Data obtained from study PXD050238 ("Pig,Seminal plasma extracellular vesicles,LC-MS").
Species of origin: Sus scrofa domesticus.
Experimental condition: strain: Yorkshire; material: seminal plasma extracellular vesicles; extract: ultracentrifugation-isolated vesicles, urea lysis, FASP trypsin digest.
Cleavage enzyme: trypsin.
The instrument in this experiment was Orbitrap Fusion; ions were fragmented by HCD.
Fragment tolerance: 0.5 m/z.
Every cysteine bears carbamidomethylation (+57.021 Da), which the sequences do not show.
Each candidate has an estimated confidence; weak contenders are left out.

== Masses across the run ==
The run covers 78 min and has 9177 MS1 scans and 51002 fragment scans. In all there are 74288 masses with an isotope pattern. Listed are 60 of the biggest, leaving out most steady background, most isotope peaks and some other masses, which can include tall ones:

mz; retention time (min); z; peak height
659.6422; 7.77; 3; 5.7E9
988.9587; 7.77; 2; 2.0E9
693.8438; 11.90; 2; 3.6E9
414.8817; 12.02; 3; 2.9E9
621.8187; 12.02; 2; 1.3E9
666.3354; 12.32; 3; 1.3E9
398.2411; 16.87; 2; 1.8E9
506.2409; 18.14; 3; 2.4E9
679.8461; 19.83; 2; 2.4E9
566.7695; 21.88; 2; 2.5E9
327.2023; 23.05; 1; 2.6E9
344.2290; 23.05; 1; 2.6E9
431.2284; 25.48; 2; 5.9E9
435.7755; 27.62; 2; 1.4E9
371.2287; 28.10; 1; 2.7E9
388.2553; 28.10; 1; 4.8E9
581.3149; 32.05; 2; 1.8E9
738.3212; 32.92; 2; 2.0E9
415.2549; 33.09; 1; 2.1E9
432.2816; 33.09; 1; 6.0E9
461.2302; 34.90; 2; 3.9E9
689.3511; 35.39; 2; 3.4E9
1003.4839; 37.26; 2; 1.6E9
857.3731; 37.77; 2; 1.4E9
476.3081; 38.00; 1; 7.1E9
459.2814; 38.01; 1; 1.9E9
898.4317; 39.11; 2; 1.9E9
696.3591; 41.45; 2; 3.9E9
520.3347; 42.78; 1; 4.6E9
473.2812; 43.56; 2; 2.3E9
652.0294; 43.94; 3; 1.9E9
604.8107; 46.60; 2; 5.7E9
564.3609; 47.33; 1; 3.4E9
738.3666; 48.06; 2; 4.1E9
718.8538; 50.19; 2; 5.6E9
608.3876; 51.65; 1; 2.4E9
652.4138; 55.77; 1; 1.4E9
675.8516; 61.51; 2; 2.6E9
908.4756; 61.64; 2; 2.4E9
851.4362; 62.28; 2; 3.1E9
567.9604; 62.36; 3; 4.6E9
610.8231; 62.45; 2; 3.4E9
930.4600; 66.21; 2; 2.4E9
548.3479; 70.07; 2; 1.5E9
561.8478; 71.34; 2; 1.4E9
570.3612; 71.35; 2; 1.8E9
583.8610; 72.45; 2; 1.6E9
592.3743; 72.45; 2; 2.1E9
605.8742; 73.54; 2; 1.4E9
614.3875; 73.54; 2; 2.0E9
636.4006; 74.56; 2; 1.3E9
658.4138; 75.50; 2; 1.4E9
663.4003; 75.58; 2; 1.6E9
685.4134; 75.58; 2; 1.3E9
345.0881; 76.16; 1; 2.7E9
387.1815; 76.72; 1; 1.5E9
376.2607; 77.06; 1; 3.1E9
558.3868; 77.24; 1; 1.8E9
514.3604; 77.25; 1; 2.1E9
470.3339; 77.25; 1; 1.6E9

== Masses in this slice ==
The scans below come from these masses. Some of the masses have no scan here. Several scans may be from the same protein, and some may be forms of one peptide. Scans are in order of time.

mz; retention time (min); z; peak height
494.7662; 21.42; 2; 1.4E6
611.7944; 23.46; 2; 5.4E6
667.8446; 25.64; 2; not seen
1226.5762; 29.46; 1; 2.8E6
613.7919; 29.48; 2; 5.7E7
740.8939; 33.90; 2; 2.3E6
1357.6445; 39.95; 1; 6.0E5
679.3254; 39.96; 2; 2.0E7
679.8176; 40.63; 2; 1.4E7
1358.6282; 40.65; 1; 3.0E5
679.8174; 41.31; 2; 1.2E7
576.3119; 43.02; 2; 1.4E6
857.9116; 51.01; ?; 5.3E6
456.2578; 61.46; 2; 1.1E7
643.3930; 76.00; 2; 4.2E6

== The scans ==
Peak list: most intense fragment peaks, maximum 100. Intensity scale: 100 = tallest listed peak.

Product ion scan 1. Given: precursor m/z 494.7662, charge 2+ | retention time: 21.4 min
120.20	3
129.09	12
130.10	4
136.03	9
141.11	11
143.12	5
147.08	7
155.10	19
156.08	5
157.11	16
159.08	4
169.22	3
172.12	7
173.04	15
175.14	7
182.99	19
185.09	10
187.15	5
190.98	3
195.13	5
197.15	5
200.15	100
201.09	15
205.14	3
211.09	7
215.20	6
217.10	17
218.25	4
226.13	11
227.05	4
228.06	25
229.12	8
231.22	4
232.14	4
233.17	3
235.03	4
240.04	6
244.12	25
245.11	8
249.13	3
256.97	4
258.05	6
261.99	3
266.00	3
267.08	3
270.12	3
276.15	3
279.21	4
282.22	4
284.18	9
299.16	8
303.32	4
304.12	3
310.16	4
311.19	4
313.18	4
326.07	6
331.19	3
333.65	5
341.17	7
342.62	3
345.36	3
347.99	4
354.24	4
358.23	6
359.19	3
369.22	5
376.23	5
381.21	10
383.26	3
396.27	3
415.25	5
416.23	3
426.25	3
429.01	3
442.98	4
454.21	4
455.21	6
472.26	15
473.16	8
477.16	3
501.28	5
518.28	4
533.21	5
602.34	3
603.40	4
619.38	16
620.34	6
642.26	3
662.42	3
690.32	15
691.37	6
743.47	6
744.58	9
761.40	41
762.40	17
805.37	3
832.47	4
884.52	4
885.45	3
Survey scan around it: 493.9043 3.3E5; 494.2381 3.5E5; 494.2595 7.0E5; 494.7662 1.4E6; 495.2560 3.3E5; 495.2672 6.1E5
Best candidate: NIAAFGGNPK
How sure: 0.99
Runners-up: n/a
Annotated peaks: 129.09 y1-H2O, 147.08 y1, 200.15 a2, 211.09 b2-NH3, 226.13 y2-H2O, 228.06 b2, 244.12 y2, 282.22 b3-NH3, 299.16 b3, 341.17 y3-NH3, 358.23 y3, 381.21 y8(2+), 415.25 y4, 455.21 y5-NH3, 472.26 y5, 619.38 y6, 620.34 y6+i, 690.32 y7, 691.37 y7+i, 761.40 y8, 762.40 y8+i

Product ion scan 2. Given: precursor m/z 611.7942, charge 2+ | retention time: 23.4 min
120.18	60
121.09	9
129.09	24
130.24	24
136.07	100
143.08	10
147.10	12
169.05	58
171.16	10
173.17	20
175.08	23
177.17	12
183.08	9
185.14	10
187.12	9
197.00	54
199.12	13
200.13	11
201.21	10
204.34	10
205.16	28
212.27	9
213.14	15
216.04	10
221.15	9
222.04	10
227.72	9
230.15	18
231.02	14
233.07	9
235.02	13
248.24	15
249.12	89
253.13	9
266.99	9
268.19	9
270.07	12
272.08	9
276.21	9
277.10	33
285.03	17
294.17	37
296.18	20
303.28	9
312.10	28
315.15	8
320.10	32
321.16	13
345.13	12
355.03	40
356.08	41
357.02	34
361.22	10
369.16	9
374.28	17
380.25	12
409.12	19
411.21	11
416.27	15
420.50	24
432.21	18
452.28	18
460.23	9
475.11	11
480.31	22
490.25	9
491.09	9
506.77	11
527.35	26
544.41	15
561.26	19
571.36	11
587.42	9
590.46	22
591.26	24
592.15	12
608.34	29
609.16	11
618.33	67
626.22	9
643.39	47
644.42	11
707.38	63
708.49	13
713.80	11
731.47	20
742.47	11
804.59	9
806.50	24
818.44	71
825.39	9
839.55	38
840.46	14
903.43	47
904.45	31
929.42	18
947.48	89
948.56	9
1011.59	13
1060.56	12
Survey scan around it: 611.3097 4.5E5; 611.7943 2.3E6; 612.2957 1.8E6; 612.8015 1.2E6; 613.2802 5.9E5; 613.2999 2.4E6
Best candidate: FGDPVVQADM(+15.99)K
How sure: 0.99
Runners-up: n/a
Annotated peaks: 129.09 y1-H2O, 147.10 y1, 177.17 a2, 187.12 b2-H2O, 205.16 b2, 276.21 y2-H2O, 277.10 y2-NH3, 294.17 y2, 320.10 b3, 409.12 y3, 452.28 y8(2+), 480.31 y4, 591.26 y5-NH3, 592.15 y5-NH3+i, 608.34 y5, 609.16 y5+i, 707.38 y6, 708.49 y6+i, 806.50 y7, 903.43 y8, 904.45 y8+i, 929.42 b9

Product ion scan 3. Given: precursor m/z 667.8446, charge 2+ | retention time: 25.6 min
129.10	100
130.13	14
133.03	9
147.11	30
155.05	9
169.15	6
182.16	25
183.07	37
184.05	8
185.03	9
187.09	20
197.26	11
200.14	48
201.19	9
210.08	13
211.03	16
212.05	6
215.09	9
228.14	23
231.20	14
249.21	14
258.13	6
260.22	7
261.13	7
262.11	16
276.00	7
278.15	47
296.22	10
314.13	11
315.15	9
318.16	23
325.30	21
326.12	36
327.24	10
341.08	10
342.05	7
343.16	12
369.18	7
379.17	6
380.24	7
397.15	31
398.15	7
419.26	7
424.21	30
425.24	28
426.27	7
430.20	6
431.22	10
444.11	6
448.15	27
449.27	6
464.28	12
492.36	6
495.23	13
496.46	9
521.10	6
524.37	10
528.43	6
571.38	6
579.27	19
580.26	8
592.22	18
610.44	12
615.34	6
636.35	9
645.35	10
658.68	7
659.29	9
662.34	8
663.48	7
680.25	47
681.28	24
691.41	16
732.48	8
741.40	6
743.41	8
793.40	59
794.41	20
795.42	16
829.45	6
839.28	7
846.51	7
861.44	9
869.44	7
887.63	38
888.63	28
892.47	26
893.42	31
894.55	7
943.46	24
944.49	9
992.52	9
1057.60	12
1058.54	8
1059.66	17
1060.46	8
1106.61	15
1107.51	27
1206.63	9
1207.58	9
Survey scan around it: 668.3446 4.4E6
Best candidate: KFGDPVVQADMK
How sure: 0.99
Runners-up: n/a
Annotated peaks: 129.10 y1-H2O, 147.11 y1, 258.13 b2-H2O, 260.22 y2-H2O, 276.00 b2, 278.15 y2, 430.20 b4-H2O, 431.22 b4-NH3, 448.15 b4, 449.27 b4+i, 464.28 y4, 528.43 b5-NH3, 592.22 y5, 691.41 y6, 743.41 b7, 869.44 y8-H2O, 887.63 y8, 1057.60 b10, 1058.54 b10+i, 1059.66 y10, 1206.63 y11

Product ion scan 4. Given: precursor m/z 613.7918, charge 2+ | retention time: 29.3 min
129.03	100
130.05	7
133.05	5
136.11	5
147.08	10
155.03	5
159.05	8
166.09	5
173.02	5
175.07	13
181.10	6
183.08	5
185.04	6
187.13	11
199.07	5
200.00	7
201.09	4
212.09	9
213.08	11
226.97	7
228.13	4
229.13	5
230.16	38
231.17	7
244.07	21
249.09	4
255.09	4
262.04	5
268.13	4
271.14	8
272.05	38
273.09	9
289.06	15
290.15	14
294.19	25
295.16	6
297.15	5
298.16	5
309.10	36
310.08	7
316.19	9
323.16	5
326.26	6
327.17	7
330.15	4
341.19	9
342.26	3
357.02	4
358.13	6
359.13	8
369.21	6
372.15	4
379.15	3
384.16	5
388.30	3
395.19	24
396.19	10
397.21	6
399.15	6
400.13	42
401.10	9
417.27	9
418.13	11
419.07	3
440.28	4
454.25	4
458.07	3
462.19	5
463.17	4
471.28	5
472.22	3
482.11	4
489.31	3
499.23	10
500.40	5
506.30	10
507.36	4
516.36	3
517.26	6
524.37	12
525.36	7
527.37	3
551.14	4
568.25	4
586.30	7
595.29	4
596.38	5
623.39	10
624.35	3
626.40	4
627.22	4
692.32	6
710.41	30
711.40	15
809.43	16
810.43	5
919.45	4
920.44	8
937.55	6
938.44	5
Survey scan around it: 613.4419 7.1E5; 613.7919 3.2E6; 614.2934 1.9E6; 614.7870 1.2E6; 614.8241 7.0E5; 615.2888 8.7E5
Best candidate: ECQVSVETKF
How sure: 0.99
Runners-up: n/a
Annotated peaks: 166.09 y1, 262.04 a2, 272.05 b2-H2O, 294.19 y2, 395.19 y3, 400.13 b3-H2O, 418.13 b3, 419.07 b3+i, 489.31 a4, 499.23 b4-H2O, 506.30 y4-H2O, 517.26 b4, 524.37 y4, 586.30 b5-H2O, 623.39 y5, 624.35 y5+i, 710.41 y6, 711.40 y6+i, 809.43 y7, 810.43 y7+i, 920.44 y8-NH3, 937.55 y8

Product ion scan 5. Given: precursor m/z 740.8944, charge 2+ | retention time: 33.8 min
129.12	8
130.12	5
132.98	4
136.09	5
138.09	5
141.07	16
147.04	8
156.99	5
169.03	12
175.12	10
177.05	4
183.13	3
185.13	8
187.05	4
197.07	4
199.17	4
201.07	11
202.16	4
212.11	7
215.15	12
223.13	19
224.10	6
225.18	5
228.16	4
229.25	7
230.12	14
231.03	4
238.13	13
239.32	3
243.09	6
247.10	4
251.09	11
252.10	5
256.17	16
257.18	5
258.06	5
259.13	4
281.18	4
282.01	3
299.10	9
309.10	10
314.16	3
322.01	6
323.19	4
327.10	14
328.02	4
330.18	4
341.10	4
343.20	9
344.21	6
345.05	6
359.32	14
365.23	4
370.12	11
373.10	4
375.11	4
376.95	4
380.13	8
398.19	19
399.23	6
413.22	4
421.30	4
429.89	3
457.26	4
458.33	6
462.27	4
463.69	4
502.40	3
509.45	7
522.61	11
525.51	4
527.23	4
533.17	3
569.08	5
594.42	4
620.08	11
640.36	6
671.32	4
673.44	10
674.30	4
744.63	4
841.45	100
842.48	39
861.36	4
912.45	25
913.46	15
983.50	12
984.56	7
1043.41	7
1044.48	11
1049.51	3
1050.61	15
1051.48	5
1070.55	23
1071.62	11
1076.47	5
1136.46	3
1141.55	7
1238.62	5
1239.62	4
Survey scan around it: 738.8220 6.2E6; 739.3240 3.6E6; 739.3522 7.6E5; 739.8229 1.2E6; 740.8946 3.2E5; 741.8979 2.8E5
Best candidate: ELPASAAPAGAAN(+0.98)LAR
How sure: 0.95
Runners-up: n/a
Annotated peaks: 175.12 y1, 215.15 a2, 228.16 y2-H2O, 243.09 b2, 359.32 y3, 620.08 y14(2+), 640.36 b7, 673.44 y7, 674.30 y7+i, 841.45 y9, 842.48 y9+i, 912.45 y10, 913.46 y10+i, 983.50 y11, 984.56 y11+i, 1070.55 y12, 1071.62 y12+i, 1141.55 y13, 1238.62 y14, 1239.62 y14+i

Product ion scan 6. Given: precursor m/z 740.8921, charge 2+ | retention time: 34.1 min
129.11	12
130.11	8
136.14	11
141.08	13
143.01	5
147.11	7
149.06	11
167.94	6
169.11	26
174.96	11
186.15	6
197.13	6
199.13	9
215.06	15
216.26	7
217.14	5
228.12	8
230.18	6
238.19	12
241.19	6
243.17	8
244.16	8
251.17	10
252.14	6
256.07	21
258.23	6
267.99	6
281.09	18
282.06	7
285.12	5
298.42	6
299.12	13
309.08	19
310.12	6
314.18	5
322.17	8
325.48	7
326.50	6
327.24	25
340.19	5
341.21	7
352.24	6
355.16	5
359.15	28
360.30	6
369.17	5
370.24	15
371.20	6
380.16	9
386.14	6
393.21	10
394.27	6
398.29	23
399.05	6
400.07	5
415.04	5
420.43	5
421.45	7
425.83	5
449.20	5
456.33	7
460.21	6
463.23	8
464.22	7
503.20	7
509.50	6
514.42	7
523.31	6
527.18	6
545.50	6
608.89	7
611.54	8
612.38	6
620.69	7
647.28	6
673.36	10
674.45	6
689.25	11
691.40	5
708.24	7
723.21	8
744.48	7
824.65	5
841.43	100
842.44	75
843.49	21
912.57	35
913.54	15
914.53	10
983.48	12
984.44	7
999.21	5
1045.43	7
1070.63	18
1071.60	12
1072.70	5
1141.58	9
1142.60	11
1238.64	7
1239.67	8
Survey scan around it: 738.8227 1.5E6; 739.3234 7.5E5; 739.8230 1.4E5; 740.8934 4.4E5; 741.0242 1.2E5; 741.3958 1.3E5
Same precursor as scan 5 and at about the same time. Shared peaks include scan 5's y3, y7, y9, y10, y11, y12, y13 and y14.
Best candidate: ELPASAAPAGAAN(+0.98)LAR
How sure: 0.95
Runners-up: n/a
Annotated peaks: 174.96 y1, 215.06 a2, 228.12 y2-H2O, 243.17 b2, 322.17 b3-H2O, 340.19 b3, 341.21 y3-H2O, 359.15 y3, 360.30 y3+i, 393.21 b4-H2O, 673.36 y7, 674.45 y7+i, 744.48 y8, 841.43 y9, 912.57 y10, 913.54 y10+i, 983.48 y11, 984.44 y11+i, 1070.63 y12, 1071.60 y12+i, 1141.58 y13, 1238.64 y14

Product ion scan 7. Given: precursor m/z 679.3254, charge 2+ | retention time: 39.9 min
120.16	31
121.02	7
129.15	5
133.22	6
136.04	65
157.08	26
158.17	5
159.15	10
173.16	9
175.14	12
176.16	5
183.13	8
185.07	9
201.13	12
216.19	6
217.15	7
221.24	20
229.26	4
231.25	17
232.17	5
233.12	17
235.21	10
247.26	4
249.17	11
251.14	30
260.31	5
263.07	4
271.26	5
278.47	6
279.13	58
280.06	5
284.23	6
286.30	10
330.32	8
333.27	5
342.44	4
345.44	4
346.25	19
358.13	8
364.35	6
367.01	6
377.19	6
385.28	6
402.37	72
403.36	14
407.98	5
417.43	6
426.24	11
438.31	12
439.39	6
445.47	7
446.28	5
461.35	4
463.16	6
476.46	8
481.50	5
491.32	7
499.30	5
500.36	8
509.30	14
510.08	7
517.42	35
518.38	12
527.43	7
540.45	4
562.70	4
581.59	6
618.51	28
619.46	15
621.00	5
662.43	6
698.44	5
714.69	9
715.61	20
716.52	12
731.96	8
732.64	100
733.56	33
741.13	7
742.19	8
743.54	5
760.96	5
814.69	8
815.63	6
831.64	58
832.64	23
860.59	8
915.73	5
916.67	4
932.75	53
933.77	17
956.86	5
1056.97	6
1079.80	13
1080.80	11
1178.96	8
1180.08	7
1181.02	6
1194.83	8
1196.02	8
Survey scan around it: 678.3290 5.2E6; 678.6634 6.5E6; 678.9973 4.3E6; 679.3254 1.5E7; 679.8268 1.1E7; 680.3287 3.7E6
Best candidate: YDFTVNTN(+0.98)GGLR
How sure: 0.95
Runners-up: n/a
Annotated peaks: 120.16 immonium F, 175.14 y1, 251.14 a2, 271.26 y2-NH3, 279.13 b2, 345.44 y3, 402.37 y4, 403.36 y4+i, 426.24 b3, 500.36 y5-NH3, 509.30 b4-H2O, 517.42 y5, 518.38 y5+i, 527.43 b4, 618.51 y6, 715.61 y7-NH3, 716.52 y7-NH3+i, 732.64 y7, 733.56 y7+i, 831.64 y8, 832.64 y8+i, 915.73 y9-NH3, 932.75 y9, 933.77 y9+i, 1079.80 y10, 1080.80 y10+i, 1194.83 y11

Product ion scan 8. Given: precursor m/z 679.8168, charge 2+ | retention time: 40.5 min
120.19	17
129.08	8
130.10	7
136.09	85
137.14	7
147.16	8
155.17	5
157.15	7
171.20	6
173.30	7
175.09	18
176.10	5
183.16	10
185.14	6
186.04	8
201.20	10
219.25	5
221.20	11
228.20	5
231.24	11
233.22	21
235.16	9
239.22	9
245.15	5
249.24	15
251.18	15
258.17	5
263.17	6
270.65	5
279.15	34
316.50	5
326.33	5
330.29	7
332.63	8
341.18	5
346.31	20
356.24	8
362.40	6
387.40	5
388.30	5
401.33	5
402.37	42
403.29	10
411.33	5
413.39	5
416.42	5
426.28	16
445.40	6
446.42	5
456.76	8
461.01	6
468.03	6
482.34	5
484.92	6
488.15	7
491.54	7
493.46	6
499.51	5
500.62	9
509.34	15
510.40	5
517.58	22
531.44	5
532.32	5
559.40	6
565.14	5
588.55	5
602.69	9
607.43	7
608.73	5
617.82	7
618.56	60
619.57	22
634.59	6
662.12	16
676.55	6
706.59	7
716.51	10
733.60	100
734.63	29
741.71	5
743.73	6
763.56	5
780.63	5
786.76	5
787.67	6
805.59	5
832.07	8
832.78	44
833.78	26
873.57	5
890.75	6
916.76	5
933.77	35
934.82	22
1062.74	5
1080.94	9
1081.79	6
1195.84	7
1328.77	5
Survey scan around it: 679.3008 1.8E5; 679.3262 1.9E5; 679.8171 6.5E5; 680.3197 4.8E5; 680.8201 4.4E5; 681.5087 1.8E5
Against scan 7, this peptide measures about 0.98 Da heavier. Shared peaks include scan 7's b2, b3, y1, y4, y5 and y6.
Best candidate: YDFTVN(+0.98)TN(+0.98)GGLR
How sure: 0.95
Runners-up: n/a
Annotated peaks: 120.19 immonium F, 175.09 y1, 251.18 a2, 279.15 b2, 402.37 y4, 403.29 y4+i, 426.28 b3, 509.34 b4-H2O, 510.40 b4-H2O+i, 517.58 y5, 618.56 y6, 619.57 y6+i, 716.51 y7-NH3, 733.60 y7, 734.63 y7+i, 741.71 b6, 832.78 y8, 833.78 y8+i, 933.77 y9, 934.82 y9+i, 1062.74 y10-H2O, 1080.94 y10, 1081.79 y10+i, 1195.84 y11

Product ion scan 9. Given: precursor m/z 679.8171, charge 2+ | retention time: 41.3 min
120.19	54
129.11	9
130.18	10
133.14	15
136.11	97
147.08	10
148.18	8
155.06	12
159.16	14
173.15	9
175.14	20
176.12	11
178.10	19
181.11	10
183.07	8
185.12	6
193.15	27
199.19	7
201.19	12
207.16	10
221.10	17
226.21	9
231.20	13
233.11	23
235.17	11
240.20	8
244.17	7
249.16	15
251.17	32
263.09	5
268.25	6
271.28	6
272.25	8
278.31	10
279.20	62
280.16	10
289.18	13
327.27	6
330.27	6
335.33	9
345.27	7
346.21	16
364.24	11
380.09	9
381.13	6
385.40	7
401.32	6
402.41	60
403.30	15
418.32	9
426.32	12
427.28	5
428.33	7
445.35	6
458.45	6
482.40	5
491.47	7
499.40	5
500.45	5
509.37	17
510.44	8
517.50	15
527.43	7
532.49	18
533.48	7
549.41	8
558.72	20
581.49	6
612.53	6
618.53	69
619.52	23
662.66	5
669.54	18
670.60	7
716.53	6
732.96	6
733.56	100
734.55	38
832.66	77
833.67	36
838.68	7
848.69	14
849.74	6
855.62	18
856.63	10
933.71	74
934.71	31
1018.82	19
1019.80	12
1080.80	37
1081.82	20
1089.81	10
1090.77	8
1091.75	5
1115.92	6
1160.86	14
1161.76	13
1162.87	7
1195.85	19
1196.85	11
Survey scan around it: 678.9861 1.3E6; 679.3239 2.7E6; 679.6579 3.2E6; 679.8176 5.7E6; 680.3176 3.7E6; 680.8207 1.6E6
Same precursor as scan 8. Recurring here: that scan's y4, y5, y6, y7, y8, y9, y10 and y11.
Best candidate: YDFTVN(+0.98)TN(+0.98)GGLR
How sure: 0.98
Runners-up: n/a
Annotated peaks: 120.19 immonium F, 175.14 y1, 251.17 a2, 271.28 y2-NH3, 279.20 b2, 345.27 y3, 385.40 y4-NH3, 402.41 y4, 403.30 y4+i, 426.32 b3, 509.37 b4-H2O, 517.50 y5, 527.43 b4, 618.53 y6, 619.52 y6+i, 716.53 y7-NH3, 733.56 y7, 734.55 y7+i, 832.66 y8, 833.67 y8+i, 933.71 y9, 934.71 y9+i, 1080.80 y10, 1081.82 y10+i, 1195.85 y11, 1196.85 y11+i

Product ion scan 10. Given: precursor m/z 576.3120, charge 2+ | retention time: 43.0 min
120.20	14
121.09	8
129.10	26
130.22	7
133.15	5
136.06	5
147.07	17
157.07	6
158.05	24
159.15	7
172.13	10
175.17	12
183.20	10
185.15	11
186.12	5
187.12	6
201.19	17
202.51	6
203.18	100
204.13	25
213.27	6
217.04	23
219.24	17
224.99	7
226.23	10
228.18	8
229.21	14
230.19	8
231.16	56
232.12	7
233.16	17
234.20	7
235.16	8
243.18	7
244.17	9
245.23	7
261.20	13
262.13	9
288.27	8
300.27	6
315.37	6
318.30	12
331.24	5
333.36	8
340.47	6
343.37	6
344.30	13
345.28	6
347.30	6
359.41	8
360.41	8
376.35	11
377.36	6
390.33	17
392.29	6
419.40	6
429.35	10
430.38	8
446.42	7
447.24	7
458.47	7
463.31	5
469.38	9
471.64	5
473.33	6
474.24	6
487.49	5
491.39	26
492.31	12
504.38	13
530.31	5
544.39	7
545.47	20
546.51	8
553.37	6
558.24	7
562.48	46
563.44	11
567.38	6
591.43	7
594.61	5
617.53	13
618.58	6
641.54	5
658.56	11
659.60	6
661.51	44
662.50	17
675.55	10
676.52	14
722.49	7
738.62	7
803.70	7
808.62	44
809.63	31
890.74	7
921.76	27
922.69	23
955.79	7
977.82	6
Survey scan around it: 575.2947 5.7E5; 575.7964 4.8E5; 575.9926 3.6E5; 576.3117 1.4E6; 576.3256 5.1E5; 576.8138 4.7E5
Best candidate: MVIFVATGEGK
How sure: 0.99
Runners-up: n/a
Annotated peaks: 120.20 immonium F, 147.07 y1, 203.18 a2, 213.27 b2-H2O, 231.16 b2, 315.37 y3-H2O, 333.36 y3, 344.30 b3, 390.33 y4, 463.31 a4, 491.39 y5 or b4, 544.39 y6-H2O, 545.47 y6-NH3, 546.51 y6-NH3+i, 562.48 y6, 563.44 y6+i, 661.51 y7, 662.50 y7+i, 808.62 y8, 921.76 y9

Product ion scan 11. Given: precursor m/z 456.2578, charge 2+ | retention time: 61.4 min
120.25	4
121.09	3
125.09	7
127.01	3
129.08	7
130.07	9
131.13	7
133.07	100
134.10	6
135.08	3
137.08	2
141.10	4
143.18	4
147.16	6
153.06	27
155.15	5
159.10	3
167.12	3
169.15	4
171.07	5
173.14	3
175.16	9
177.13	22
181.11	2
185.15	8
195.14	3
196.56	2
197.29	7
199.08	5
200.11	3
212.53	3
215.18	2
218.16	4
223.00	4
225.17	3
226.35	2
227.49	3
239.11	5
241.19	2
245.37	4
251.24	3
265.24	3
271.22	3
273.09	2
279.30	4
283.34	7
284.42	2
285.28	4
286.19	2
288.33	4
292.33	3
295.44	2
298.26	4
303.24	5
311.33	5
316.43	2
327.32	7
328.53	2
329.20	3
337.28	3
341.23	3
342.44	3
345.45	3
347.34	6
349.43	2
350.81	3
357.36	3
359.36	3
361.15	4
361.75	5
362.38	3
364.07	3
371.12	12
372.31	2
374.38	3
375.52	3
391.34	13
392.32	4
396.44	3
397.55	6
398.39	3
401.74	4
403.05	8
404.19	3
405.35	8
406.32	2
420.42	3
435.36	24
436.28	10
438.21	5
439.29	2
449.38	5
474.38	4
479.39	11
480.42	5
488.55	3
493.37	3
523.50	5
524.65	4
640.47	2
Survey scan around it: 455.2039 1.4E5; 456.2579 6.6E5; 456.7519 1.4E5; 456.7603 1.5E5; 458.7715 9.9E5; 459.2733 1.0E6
Best candidate: unidentified

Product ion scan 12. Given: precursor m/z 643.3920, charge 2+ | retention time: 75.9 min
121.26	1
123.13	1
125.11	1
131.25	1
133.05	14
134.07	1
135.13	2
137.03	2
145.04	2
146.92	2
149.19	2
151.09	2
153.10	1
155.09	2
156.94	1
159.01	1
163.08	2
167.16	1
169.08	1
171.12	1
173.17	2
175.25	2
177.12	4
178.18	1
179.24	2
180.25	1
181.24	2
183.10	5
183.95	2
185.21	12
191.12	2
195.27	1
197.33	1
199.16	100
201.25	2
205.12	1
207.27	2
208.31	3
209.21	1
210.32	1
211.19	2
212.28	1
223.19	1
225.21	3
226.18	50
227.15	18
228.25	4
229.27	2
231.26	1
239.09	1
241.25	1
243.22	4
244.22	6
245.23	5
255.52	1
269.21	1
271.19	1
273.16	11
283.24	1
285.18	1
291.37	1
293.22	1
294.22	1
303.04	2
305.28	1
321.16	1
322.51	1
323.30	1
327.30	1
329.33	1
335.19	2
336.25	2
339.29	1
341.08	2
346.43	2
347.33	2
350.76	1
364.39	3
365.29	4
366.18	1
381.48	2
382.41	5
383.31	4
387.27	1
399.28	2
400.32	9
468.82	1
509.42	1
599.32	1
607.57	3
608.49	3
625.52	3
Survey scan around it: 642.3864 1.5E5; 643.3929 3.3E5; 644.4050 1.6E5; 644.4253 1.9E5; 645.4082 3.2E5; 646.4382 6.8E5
Best candidate: unknown

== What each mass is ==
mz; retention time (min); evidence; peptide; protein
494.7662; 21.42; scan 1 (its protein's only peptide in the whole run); NIAAFGGNPK; BCHE (rests on one peptide)
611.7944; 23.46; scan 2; FGDPVVQADM(+15.99)K; HSPA1B
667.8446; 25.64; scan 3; KFGDPVVQADMK; HSPA1B
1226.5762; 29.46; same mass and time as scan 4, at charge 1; ECQVSVETKF; SLC26A3
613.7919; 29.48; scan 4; ECQVSVETKF; SLC26A3
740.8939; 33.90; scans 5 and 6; ELPASAAPAGAAN(+0.98)LAR; PGLS
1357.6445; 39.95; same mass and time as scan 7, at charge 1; YDFTVNTN(+0.98)GGLR; SLC26A3
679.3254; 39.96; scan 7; YDFTVNTN(+0.98)GGLR; SLC26A3
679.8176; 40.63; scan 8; YDFTVN(+0.98)TN(+0.98)GGLR; SLC26A3
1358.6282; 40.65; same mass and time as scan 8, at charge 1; YDFTVN(+0.98)TN(+0.98)GGLR; SLC26A3
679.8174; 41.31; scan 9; YDFTVN(+0.98)TN(+0.98)GGLR; SLC26A3
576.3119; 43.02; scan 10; MVIFVATGEGK; PGLS
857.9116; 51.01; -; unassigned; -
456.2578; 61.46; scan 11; unassigned; -
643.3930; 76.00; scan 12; unassigned; -

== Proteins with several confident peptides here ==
- Scans 2 and 3: 2 peptides of Heat shock 70 kDa protein 1B (HSPA1B, Q6S4N2). These scans cover residues 77-88 of its 641 residues.
- Scans 4, 7, 8 and 9: 2 peptides of STAS domain-containing protein (SLC26A3, A0A8D1TF17). These scans cover residues 736-747 and 750-759 of its 759 residues.
- Scans 5, 6 and 10: 2 peptides of 6-phosphogluconolactonase (PGLS, A0A4X1UGK7). These scans cover residues 57-72 and 198-208 of its 258 residues.